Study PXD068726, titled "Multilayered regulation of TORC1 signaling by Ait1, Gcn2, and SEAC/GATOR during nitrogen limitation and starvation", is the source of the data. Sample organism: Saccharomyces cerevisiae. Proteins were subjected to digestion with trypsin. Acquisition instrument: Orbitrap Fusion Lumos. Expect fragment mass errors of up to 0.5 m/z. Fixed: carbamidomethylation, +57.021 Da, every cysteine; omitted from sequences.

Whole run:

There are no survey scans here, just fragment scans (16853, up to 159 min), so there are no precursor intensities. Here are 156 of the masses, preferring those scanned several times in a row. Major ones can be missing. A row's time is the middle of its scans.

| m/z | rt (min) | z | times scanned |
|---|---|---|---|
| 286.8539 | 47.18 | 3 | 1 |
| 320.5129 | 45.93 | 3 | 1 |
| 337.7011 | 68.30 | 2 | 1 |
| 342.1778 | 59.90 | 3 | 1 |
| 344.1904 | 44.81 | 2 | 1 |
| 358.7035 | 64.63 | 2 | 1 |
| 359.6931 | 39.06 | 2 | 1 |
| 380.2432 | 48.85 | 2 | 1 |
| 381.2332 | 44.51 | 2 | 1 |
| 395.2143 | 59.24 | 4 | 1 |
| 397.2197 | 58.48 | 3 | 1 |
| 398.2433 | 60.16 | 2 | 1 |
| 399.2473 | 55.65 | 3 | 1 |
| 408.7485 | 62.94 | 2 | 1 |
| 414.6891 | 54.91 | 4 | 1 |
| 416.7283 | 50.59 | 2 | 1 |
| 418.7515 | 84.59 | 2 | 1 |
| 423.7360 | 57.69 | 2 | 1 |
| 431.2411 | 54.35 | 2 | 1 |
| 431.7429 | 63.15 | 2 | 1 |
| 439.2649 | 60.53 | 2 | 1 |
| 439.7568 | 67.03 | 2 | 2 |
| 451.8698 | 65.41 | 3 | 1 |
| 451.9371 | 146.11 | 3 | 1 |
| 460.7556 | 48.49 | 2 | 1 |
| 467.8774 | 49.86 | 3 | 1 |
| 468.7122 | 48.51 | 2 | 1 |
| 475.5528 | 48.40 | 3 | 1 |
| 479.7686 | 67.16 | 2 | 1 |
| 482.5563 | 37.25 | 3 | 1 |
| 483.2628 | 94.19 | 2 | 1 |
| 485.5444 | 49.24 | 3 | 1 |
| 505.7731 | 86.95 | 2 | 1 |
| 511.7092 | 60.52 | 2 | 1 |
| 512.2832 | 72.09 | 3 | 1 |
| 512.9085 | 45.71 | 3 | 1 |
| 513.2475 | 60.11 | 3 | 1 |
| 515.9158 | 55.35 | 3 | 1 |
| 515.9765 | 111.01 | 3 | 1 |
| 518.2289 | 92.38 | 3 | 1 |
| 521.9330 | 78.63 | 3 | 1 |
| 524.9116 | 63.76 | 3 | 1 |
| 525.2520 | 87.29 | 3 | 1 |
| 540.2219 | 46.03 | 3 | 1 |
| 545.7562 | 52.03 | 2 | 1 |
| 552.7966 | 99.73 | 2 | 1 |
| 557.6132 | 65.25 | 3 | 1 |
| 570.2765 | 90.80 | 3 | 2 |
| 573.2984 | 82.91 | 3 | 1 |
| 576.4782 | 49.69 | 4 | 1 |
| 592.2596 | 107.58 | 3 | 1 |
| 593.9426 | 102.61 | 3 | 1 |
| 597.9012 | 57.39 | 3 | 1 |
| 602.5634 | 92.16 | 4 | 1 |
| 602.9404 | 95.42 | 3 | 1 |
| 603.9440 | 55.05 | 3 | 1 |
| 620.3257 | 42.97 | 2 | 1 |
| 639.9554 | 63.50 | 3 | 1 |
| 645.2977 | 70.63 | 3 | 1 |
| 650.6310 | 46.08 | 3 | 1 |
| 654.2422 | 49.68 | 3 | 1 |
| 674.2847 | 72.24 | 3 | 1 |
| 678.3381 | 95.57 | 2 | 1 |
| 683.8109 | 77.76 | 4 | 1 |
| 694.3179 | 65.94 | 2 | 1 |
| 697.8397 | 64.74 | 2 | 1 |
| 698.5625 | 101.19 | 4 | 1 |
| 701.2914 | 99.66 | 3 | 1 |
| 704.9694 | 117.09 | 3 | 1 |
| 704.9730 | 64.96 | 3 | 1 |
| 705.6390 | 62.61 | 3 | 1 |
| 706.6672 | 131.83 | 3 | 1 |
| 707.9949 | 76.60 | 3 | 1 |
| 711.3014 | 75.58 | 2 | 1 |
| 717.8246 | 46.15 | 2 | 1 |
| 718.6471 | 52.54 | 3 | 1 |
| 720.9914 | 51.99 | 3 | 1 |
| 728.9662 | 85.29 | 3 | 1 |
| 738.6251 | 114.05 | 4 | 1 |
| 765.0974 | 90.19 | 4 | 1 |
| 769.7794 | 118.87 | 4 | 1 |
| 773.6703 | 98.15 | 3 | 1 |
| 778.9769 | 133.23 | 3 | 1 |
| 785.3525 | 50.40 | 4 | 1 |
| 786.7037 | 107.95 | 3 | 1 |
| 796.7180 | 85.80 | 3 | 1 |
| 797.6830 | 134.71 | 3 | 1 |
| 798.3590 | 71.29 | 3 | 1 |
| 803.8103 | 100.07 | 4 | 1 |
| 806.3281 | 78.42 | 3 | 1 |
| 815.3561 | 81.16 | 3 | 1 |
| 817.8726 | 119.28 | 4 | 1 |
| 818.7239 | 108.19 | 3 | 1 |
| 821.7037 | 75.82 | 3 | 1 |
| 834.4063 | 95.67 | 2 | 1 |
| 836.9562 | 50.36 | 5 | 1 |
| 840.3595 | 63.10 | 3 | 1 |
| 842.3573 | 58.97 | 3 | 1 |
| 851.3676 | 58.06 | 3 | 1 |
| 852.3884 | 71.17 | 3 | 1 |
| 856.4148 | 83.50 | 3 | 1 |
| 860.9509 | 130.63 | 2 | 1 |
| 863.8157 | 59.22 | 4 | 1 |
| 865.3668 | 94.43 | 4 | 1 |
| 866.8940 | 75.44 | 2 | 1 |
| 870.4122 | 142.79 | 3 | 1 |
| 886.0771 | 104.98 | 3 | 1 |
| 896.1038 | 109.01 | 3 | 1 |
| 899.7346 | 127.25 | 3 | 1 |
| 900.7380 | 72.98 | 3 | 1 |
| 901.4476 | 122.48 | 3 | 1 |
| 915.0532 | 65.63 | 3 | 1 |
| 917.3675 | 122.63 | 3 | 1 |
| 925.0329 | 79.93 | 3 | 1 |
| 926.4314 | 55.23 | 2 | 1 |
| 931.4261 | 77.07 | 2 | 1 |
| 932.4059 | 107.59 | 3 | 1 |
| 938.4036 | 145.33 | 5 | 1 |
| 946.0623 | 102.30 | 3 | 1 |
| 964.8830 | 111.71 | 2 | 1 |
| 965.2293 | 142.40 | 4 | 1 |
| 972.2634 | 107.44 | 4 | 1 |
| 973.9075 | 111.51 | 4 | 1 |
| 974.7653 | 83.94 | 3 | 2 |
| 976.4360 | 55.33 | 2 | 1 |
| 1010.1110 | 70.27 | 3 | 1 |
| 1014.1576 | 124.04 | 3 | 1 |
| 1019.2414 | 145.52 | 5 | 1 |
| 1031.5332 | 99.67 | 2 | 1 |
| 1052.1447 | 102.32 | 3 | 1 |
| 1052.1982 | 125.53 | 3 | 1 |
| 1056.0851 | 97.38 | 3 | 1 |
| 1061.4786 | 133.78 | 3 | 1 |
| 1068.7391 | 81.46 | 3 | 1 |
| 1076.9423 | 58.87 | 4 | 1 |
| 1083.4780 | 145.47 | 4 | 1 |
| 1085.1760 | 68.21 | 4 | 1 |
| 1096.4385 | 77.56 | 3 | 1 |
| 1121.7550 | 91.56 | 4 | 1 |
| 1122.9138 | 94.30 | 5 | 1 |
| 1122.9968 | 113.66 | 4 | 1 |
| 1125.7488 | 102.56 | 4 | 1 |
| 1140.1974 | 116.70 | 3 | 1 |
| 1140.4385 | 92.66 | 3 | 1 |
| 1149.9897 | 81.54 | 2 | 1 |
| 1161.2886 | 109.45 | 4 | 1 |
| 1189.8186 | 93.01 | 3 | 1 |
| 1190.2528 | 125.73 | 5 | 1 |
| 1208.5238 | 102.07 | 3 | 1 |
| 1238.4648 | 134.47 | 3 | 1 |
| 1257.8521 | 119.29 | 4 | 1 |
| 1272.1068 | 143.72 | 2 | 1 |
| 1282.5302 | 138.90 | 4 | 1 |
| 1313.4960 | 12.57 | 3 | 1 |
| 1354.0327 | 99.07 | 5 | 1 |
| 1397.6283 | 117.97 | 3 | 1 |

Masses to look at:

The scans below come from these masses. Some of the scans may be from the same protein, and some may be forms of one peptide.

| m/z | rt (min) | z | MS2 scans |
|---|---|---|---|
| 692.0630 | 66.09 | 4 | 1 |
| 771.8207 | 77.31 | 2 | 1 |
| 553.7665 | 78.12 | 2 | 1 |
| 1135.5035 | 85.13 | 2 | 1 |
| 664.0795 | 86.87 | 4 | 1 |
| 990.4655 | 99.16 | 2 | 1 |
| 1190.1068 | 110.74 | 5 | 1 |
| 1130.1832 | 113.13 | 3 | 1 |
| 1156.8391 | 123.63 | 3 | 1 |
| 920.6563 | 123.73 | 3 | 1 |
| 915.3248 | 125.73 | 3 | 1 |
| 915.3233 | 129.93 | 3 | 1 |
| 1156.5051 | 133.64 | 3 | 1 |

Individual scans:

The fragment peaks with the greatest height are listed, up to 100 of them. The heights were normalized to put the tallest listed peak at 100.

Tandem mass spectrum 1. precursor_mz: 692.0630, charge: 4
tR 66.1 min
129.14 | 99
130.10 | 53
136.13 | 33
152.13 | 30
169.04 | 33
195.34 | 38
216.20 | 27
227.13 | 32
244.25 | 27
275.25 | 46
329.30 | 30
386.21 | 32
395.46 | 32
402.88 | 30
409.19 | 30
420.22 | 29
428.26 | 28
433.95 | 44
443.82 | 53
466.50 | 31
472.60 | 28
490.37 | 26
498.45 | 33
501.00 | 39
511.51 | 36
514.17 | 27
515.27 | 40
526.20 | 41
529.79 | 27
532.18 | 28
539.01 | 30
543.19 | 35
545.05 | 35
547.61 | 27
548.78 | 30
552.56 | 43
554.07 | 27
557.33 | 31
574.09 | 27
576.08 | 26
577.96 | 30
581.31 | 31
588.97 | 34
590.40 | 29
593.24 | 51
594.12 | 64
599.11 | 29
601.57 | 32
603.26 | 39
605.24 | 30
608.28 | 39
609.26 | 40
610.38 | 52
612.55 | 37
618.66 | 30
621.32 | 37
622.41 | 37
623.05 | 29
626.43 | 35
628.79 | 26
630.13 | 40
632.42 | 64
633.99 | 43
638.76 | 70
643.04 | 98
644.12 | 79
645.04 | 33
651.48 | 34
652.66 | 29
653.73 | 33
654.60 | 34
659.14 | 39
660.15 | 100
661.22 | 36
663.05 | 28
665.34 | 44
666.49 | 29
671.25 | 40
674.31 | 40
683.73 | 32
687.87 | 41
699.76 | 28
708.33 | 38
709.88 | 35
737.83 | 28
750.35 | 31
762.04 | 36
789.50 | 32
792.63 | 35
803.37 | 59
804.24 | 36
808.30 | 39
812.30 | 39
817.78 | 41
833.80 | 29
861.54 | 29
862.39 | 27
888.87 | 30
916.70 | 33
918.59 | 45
Matches:
#1 MKDDLEAIQSNNEEDDEKEQEQK, probability 90%
Ion assignments:
b7	803.37
y2	275.25
y7	918.59
precursor-18^4	687.87
b5	603.26
b7 13C	804.24
y6	789.50
y14^2	861.54
y4	532.18
b4	490.37

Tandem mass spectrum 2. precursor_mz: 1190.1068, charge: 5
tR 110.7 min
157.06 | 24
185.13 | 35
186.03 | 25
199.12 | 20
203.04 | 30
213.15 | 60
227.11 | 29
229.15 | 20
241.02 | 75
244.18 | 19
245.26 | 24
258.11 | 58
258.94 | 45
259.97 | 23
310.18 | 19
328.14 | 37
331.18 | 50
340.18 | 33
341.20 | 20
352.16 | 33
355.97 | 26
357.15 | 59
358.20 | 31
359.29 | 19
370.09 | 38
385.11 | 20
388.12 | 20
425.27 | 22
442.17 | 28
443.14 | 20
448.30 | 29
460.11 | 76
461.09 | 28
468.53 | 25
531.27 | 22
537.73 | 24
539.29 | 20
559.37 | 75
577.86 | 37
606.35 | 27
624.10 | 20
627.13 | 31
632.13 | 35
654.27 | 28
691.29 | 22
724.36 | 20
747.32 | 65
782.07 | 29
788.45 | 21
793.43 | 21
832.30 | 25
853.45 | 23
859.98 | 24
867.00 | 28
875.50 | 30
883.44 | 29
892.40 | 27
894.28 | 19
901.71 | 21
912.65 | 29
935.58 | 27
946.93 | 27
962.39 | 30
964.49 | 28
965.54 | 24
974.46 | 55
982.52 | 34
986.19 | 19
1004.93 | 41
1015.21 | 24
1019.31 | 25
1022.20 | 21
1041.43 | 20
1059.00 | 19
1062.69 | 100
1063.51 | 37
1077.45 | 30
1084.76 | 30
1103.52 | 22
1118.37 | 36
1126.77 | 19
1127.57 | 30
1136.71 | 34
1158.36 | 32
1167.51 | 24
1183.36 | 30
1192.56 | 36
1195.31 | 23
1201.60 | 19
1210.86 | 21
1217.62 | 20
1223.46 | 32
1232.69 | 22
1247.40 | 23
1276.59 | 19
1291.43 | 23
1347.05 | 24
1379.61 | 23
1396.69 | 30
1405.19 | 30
Matches: no reliable match

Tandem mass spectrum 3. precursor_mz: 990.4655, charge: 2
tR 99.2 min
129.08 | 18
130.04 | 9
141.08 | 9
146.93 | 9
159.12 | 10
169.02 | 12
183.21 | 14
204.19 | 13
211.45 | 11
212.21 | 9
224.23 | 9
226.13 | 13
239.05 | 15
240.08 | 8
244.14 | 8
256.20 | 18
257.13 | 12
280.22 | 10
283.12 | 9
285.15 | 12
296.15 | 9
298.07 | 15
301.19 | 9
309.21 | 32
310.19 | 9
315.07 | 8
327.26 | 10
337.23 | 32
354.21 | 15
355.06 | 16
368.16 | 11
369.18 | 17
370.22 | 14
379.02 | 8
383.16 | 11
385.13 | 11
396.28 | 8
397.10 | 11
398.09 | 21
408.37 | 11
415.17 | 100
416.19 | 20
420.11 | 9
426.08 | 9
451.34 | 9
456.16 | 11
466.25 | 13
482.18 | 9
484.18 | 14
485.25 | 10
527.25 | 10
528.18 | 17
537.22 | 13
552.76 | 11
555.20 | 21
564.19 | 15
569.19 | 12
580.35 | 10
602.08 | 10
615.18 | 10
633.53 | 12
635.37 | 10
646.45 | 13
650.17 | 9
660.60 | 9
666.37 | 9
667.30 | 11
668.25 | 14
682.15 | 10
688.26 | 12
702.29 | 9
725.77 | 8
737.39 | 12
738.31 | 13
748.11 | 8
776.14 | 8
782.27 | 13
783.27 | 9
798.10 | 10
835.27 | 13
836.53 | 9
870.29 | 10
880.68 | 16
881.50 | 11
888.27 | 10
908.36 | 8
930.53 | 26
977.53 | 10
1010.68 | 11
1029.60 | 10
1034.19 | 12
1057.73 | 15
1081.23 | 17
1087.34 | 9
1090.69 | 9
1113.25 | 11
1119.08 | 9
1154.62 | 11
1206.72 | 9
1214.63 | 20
Matches:
#1 EGS(ph)VEAINAVNNSSLPNGK, probability 99%
Ion assignments:
y4	415.17
y9	930.53
b6-98	555.20
y4 13C	416.19
y12	1214.63
b3-98	256.20
y5	528.18
b4-98	355.06
b3	354.21
b5-18	564.19
b5-98	484.18
b7-98	668.25
b8-98	782.27
y2	204.19
a7	738.31
b2-18	169.02
y10	1029.60
b6-18	635.37
a2	159.12
y3-17	301.19
y7	702.29

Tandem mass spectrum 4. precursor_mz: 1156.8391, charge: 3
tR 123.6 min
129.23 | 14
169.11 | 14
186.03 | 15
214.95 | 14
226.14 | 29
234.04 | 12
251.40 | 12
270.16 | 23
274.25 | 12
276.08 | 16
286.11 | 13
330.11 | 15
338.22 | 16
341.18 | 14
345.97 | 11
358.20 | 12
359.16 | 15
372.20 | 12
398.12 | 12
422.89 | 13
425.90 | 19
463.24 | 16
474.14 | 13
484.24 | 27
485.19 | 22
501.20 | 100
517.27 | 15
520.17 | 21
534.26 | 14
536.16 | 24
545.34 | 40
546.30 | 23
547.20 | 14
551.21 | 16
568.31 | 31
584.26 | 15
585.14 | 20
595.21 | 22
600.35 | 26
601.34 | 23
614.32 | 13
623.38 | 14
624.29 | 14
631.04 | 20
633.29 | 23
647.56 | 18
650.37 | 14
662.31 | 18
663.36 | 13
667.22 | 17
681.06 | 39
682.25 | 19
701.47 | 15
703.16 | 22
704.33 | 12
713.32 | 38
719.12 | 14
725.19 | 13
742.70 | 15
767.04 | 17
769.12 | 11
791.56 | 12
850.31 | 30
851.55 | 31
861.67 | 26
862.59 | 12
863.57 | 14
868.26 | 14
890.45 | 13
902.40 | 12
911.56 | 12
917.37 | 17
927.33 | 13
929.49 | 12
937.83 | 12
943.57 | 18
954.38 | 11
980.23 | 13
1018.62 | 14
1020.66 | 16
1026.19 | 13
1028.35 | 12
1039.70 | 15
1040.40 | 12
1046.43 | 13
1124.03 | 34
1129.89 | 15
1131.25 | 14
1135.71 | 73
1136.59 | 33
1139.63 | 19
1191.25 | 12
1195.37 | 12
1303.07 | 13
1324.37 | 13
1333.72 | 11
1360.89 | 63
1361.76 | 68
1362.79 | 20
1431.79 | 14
Matches:
#1 FGASEASS(ph)PY(ph)GQSMLDM(ox)TAPQPTSHIVPTQR at M+1, probability 50%
#2 FGASEASS(ph)PYGQS(ph)M(ox)LDMTAPQPTSHIVPTQR at M+1, probability 15%
#3 FGASEASS(ph)PY(ph)GQSM(ox)LDMTAPQPTSHIVPTQR at M+1, probability 10%
Same sequence; the site is what is uncertain.
Ion assignments for the first candidate:
y4	501.20
y10	1135.71
y12	1360.89
b6-18	545.34
y12^2	681.06
y6	713.32
precursor-98^3	1124.03
y10 13C	1136.59
y10^2	568.31
y7	850.31
y4-17	484.24
y5	600.35
y7^2	425.90
y14^2	767.04
b3	276.08
b7	650.37
y13	1431.79
y2-17	286.11
b12-18	1324.37
b5-18	474.14
y17^2	954.38

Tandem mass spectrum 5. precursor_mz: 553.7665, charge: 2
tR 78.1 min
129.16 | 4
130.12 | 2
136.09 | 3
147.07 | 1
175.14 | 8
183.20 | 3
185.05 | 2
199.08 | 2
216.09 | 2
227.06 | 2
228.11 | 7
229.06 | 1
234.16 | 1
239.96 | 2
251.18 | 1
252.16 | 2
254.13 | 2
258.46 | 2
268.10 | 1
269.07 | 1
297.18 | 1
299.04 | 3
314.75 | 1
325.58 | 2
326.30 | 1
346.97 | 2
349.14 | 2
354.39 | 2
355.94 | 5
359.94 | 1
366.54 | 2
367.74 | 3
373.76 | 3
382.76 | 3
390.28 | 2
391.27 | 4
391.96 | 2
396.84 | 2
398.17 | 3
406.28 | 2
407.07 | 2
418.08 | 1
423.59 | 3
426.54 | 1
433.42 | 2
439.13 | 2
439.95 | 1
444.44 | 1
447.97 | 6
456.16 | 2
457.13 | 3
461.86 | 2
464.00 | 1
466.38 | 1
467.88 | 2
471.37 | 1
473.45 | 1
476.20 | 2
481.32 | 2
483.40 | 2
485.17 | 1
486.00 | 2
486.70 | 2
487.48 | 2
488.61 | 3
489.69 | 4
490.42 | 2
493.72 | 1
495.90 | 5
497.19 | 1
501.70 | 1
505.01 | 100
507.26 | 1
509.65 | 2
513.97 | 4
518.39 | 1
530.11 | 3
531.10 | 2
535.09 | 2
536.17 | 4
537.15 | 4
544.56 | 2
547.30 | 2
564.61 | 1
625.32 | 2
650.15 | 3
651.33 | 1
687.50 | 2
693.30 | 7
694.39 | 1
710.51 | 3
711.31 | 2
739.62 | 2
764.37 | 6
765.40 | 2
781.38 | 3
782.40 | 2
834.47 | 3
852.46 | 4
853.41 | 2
Matches:
#1 NSTDSPLMNK, probability 40%
#2 QFDATSFYK, probability 10%
The fragments do not clearly separate these candidates.
Ion assignments for the first candidate:
b5 or y4	505.01
y1-18	129.16

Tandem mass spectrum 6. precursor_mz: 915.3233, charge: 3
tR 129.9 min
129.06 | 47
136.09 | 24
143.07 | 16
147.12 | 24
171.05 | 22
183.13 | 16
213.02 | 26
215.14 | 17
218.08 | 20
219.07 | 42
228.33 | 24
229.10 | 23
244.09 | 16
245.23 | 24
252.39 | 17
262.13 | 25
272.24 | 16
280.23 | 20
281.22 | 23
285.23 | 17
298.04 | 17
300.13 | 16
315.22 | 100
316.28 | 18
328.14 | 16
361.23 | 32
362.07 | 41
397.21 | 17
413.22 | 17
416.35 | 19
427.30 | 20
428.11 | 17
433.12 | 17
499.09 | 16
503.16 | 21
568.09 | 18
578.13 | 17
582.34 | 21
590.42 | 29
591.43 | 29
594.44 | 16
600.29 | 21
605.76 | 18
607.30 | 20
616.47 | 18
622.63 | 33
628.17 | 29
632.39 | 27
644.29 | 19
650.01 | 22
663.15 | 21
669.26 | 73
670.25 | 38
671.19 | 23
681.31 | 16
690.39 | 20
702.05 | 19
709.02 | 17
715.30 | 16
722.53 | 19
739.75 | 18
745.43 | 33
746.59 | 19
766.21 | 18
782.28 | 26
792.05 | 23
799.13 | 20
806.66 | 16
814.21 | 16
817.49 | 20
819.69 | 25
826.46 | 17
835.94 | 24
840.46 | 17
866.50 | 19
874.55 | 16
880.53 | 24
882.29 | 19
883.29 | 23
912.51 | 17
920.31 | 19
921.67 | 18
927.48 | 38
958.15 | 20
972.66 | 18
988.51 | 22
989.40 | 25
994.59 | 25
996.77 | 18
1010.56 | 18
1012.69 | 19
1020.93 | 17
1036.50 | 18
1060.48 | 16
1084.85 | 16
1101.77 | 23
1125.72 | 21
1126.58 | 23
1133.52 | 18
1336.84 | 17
Matches:
#1 DMDADDS(ph)S(ph)DDEDGDLNELESTPAK, probability 99%
Ion assignments:
y3	315.22
y1-18	129.06
a2	219.07
b3	362.07
y7	745.43
y6	632.39
y1	147.12
y10	1101.77
y9	988.51
b6	663.15
y5	503.16
y17^2	958.15
y2	218.08
y7 13C	746.59
y4	416.35
b4	433.12
y8 or y16^2	874.55

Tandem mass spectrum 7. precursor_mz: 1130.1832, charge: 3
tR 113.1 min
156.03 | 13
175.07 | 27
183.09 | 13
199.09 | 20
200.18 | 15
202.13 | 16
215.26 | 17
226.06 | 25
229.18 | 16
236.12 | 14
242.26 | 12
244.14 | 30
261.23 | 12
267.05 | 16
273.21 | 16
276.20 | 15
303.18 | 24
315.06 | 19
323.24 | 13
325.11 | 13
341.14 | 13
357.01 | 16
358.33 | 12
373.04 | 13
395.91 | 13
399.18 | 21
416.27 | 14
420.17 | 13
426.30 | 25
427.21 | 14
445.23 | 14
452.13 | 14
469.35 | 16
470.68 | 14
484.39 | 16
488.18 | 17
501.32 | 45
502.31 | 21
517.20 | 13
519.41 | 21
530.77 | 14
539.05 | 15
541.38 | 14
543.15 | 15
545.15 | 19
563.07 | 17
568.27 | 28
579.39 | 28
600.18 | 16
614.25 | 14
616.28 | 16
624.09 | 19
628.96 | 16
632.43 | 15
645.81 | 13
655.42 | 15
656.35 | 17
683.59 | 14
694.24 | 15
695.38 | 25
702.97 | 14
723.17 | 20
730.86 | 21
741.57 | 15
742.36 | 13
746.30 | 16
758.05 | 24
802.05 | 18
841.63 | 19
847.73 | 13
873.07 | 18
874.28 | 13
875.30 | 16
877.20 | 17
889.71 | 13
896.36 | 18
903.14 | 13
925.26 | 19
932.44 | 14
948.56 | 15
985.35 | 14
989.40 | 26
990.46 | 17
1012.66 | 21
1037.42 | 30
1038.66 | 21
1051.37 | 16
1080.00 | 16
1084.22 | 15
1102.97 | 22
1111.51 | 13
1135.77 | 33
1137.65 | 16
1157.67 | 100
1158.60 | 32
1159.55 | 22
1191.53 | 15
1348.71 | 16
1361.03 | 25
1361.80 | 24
Matches:
#1 FGASEASS(ph)PYGQSM(ox)LDMTAPQPTSHIVPTQR at M+1, probability 30%
#2 FGASEASSPYGQSM(ox)LDMT(ph)APQPTSHIVPTQR at M+1, probability 25%
#3 FGASEASSPYGQS(ph)M(ox)LDMTAPQPTSHIVPTQR at M+1, probability 10%
#4 FGASEAS(ph)SPYGQSM(ox)LDMTAPQPTSHIVPTQR at M+1, probability 5%
Same sequence; the site is what is uncertain.
Ion assignments for the first candidate:
y4	501.32
y10	1135.77
y1	175.07
y2	303.18
b9-18	896.36
b3	276.20

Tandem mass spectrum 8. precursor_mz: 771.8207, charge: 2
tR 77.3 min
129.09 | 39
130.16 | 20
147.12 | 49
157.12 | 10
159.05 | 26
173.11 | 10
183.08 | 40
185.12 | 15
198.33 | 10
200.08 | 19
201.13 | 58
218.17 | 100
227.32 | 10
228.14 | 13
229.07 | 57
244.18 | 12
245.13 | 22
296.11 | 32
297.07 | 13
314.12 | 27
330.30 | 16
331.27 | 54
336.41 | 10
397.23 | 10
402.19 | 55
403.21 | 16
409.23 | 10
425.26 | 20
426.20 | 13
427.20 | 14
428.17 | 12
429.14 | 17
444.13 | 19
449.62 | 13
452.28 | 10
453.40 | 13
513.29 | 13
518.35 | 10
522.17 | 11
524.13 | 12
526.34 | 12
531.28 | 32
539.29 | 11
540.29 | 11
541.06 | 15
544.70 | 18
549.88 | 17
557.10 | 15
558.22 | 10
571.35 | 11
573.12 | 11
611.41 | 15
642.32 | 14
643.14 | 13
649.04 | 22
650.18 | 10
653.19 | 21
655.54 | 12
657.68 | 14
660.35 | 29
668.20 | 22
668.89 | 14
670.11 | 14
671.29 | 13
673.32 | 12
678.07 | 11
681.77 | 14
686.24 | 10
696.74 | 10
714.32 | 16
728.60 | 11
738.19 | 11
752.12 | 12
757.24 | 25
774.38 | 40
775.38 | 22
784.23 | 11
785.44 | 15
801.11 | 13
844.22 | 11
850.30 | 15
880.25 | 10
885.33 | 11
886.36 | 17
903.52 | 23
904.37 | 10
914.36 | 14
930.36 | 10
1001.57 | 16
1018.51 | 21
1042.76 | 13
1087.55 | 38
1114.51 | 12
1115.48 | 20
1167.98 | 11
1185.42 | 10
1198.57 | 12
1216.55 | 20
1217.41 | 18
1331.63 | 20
Matches:
#1 LDES(ph)DENEEALAK, probability 99%
Ion assignments:
y2	218.17
a2	201.13
b2	229.07
y4	402.19
y3	331.27
y1	147.12
y7	774.38
y1-18	129.09
y10-98	1087.55
y5	531.28
y6	660.35
y8	903.52
y7 13C	775.38
y9	1018.51
y11-98	1216.55
y12-98	1331.63
y11-98 13C	1217.41
y4 13C	403.21
b8-98	914.36
b4-98	427.20
y6-18	642.32
y5-18	513.29
b10-98	1114.51
y8^2	452.28
y8 13C	904.37
y10	1185.42

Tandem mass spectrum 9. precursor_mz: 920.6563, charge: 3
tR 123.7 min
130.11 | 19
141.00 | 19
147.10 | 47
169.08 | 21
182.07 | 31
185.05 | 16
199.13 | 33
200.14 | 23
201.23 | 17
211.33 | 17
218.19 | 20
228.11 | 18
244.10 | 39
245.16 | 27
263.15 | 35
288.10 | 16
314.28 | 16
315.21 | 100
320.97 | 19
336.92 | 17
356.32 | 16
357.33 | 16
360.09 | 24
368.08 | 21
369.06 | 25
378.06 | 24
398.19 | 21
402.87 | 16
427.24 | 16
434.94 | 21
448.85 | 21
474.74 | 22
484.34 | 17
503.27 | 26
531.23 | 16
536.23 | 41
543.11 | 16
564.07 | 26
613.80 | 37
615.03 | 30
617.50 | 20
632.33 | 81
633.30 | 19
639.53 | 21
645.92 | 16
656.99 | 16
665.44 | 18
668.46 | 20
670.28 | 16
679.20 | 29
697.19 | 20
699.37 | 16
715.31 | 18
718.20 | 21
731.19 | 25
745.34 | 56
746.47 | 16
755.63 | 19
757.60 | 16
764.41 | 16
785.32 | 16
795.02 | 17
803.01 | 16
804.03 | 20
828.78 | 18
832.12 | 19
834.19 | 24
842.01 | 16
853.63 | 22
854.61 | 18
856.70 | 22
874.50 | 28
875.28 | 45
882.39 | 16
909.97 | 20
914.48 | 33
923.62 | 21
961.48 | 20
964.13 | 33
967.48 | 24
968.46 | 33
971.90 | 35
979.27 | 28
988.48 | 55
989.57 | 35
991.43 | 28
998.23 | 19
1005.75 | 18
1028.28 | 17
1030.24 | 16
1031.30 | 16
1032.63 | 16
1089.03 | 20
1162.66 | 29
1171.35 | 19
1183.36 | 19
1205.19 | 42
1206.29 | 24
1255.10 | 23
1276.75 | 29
Relative to scan 6, this peptide measures about 16.00 Da heavier. Shared peaks include that scan's y1, y2, y3, y5, y6, y7 and y9. Shifted by that mass: scan 6's b3 to 378.06, b6 to 679.20.
Matches:
#1 DM(ox)DADDS(ph)S(ph)DDEDGDLNELESTPAK, probability 99%
Ion assignments:
y3	315.21
y6	632.33
y7	745.34
y9	988.48
y1	147.10
b2	263.15
y9 13C	989.57
b6	679.20
y8	874.50
b5	564.07
y5	503.27
b3	378.06
b3-18	360.09
y2	218.19
y1-17	130.11
y6 13C	633.30
b9-98	1030.24
y7 13C	746.47

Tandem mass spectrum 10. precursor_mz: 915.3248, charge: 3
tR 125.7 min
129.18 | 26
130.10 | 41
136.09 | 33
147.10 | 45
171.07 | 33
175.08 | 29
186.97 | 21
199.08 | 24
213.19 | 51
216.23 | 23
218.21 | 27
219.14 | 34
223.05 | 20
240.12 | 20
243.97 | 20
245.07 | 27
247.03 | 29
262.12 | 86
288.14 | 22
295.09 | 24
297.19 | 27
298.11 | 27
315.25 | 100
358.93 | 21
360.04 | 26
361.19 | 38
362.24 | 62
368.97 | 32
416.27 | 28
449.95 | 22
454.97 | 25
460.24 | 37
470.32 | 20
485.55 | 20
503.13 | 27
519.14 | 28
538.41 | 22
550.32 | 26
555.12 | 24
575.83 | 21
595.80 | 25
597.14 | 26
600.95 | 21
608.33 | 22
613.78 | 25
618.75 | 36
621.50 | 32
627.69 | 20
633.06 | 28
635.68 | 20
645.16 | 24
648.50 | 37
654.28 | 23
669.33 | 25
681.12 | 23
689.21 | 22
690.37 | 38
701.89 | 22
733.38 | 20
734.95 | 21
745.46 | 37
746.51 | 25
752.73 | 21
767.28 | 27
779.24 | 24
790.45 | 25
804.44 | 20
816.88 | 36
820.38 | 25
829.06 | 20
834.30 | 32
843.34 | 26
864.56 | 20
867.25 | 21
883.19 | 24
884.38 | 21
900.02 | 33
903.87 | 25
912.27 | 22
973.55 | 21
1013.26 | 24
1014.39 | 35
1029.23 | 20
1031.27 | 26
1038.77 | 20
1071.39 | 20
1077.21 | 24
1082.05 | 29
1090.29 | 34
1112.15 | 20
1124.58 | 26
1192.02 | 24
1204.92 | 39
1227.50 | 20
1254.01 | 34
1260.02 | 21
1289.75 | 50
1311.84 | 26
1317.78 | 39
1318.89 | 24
Same precursor as scan 6, but 4 min earlier. The peaks in common include scan 6's b3, y1, y2, y3, y4, y5 and y7.
Matches:
#1 DMDADDS(ph)S(ph)DDEDGDLNELESTPAK, probability 85%
Ion assignments:
y3	315.25
b3	362.24
y1	147.10
y7	745.46
y15^2	816.88
b9-98	1014.39
a2	219.14
b2	247.03
y4	416.27
y3-18	297.19
y2	218.21
y5	503.13
y1-18	129.18
b6-18	645.16
y21^2	1192.02
b9	1112.15

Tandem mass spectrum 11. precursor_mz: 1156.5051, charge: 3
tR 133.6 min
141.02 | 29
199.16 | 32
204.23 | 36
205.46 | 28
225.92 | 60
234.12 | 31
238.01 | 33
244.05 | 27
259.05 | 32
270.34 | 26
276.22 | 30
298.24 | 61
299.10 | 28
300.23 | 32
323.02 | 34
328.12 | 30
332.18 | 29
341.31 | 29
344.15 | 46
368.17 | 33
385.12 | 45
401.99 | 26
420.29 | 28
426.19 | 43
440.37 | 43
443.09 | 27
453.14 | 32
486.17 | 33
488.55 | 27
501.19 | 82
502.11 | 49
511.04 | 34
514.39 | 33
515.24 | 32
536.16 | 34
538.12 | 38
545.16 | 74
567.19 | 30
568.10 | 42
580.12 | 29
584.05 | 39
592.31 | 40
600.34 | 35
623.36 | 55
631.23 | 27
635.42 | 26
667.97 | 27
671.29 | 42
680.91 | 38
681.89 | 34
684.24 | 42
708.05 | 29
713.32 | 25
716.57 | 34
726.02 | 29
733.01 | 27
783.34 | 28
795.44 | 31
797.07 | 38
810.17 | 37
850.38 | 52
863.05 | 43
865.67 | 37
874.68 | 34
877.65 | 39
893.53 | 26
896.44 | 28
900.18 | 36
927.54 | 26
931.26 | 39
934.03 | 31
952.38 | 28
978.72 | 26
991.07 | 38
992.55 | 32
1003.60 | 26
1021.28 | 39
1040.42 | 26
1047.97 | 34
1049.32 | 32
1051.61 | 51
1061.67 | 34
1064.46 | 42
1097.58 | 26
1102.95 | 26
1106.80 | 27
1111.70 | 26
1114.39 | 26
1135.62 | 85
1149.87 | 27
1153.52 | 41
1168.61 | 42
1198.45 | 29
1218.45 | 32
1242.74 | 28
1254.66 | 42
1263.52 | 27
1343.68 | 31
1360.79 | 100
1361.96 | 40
Matches:
#1 FGAS(ph)EASS(ph)PYGQSM(ox)LDMTAPQPTSHIVPTQR, probability 20%
#2 FGASEASS(ph)PYGQS(ph)M(ox)LDMTAPQPTSHIVPTQR, probability 15%
#3 FGASEASS(ph)PYGQSM(ox)LDMT(ph)APQPTSHIVPTQR, probability 10%
#4 FGASEAS(ph)S(ph)PYGQSM(ox)LDMTAPQPTSHIVPTQR, probability 10%
Same sequence; the site is what is uncertain.
Ion assignments for the first candidate:
y12	1360.79
y10	1135.62
y4	501.19
b6-98	545.16
y7	850.38
y12 13C	1361.96
y5	600.34
b3	276.22
b4	443.09
y11	1263.52
b20^2	1102.95
y6	713.32

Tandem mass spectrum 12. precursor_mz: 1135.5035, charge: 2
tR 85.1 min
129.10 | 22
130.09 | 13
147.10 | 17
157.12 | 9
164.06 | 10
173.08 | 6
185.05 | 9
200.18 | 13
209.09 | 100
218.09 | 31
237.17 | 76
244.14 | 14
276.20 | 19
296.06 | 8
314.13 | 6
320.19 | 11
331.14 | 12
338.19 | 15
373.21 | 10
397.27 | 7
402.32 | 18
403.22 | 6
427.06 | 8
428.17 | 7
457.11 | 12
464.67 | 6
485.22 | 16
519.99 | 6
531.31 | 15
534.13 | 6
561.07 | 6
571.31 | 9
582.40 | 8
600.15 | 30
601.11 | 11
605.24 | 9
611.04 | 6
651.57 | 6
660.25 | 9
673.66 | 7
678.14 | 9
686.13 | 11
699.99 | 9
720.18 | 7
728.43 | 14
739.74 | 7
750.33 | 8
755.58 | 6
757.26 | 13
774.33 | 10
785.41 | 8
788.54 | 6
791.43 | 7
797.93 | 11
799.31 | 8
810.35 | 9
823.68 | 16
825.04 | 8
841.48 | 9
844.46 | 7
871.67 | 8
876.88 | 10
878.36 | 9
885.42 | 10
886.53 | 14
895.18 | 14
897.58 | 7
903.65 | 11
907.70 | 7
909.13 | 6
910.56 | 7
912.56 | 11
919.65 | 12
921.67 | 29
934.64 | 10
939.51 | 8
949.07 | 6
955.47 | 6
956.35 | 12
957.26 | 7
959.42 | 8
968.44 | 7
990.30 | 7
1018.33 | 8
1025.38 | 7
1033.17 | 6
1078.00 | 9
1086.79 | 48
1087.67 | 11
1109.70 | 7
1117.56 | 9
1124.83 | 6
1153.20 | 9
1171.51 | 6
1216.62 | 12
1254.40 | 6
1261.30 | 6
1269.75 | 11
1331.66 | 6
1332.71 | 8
Against scan 8, the neutral mass is about 727.37 Da heavier. The peaks in common include scan 8's y1, y2, y3, y4, y5, y6, y7 and y8. Shifted by that mass: that scan's b2 to 956.35 (b8 here).
Matches:
#1 HVTFDKLDES(ph)DENEEALAK, probability 99%
Ion assignments:
a2	209.09
b2	237.17
precursor-98^2	1086.79
y2	218.09
b5	600.15
b16-98^2	921.67
y1-18	129.10
y4	402.32
y1	147.10
b4	485.22
y5	531.31
b3	338.19
b6	728.43
y2-18	200.18
y3	331.14
b8	956.35
y11-98	1216.62
a4	457.11
b11-98	1269.75
y8	903.65
b3-18	320.19
b5 13C	601.11
y7	774.33
y8-18	885.42
b7	841.48
y6	660.25
b12-98^2	699.99
b5-18	582.40
b8-17	939.51
y15-98^2	844.46
b8 13C	957.26
y17-98^2	968.44
y3-17	314.13
y12-98	1331.66
y4 13C	403.22

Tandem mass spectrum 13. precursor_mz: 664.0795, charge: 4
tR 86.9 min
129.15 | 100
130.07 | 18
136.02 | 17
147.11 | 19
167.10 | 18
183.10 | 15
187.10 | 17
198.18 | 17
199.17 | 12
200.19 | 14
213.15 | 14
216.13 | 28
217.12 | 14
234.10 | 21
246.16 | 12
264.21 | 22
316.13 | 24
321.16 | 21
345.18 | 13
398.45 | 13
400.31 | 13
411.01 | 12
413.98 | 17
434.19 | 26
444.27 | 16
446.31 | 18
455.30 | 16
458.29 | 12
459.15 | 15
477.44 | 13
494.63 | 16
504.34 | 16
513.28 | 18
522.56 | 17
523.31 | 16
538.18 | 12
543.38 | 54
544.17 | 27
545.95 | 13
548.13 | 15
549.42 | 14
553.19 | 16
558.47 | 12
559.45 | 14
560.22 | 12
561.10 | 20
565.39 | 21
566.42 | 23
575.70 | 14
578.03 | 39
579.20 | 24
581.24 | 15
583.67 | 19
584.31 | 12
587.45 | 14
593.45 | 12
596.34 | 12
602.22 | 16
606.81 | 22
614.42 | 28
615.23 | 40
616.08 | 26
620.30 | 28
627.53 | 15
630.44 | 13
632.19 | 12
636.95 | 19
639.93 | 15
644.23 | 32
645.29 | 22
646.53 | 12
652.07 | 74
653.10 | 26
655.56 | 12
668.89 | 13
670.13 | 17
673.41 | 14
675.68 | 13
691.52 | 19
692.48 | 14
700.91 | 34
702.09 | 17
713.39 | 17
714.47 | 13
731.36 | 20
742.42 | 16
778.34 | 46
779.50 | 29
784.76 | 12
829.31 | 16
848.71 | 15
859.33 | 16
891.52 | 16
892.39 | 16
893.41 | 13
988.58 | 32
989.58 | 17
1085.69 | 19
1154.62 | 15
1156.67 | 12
Matches:
#1 RT(ph)SSTESKPFAKS(ph)PPLSASVLSSK at M+1, probability 80%
#2 RTSS(ph)TESKPFAKS(ph)PPLSASVLSSK at M+1, probability 10%
Same sequence; the site is what is uncertain.
Ion assignments for the first candidate:
a1 or y1-18	129.15
b12-98^2	652.07
y11^2	543.38
y8	778.34
y12-98^2	578.03
b12^2	700.91
y10	988.58
b6-98	644.23
y8 13C	779.50
y6	620.30
y2-18	216.13
y4	434.19
y3	321.16
y2	234.10
y1	147.11
y11	1085.69
y10 13C	989.58
b8-98	859.33
y9	891.52
b7	829.31
y12-98	1154.62
b3^2	213.15

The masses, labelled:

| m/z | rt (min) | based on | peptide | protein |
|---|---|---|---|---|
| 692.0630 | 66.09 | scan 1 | MKDDLEAIQSNNEEDDEKEQEQK | UBP1 |
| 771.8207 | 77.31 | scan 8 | LDES(ph)DENEEALAK | BUD21 |
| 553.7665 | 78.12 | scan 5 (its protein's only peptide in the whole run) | NSTDSPLMNK (only a guess) | PKH2, if the peptide is right (rests on one peptide) |
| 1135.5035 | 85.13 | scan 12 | HVTFDKLDES(ph)DENEEALAK | BUD21 |
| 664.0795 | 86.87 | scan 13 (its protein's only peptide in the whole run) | RT(ph)SSTESKPFAKS(ph)PPLSASVLSSK at M+1 (site uncertain) | PKH2 (rests on one peptide) |
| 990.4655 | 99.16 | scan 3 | EGS(ph)VEAINAVNNSSLPNGK | BRE5 |
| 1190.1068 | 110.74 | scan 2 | unlabelled | - |
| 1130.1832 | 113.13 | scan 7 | FGASEASS(ph)PYGQSM(ox)LDMTAPQPTSHIVPTQR at M+1 (only a guess) | SFB3, if the peptide is right |
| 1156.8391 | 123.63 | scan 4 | FGASEASS(ph)PY(ph)GQSMLDM(ox)TAPQPTSHIVPTQR at M+1 (uncertain) | SFB3, if the peptide is right |
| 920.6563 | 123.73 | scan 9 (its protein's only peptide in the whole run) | DM(ox)DADDS(ph)S(ph)DDEDGDLNELESTPAK | SRM1 (rests on one peptide) |
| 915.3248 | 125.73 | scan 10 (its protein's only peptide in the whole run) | DMDADDS(ph)S(ph)DDEDGDLNELESTPAK | SRM1 (rests on one peptide) |
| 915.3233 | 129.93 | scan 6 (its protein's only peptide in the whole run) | DMDADDS(ph)S(ph)DDEDGDLNELESTPAK | SRM1 (rests on one peptide) |
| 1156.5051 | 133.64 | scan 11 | FGAS(ph)EASS(ph)PYGQSM(ox)LDMTAPQPTSHIVPTQR (only a guess) | SFB3, if the peptide is right |

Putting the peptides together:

- Scans 8 and 12: 2 peptides of U3 small nucleolar RNA-associated protein 16 (BUD21, Q08492). These scans cover residues 135-153 of its 214 residues.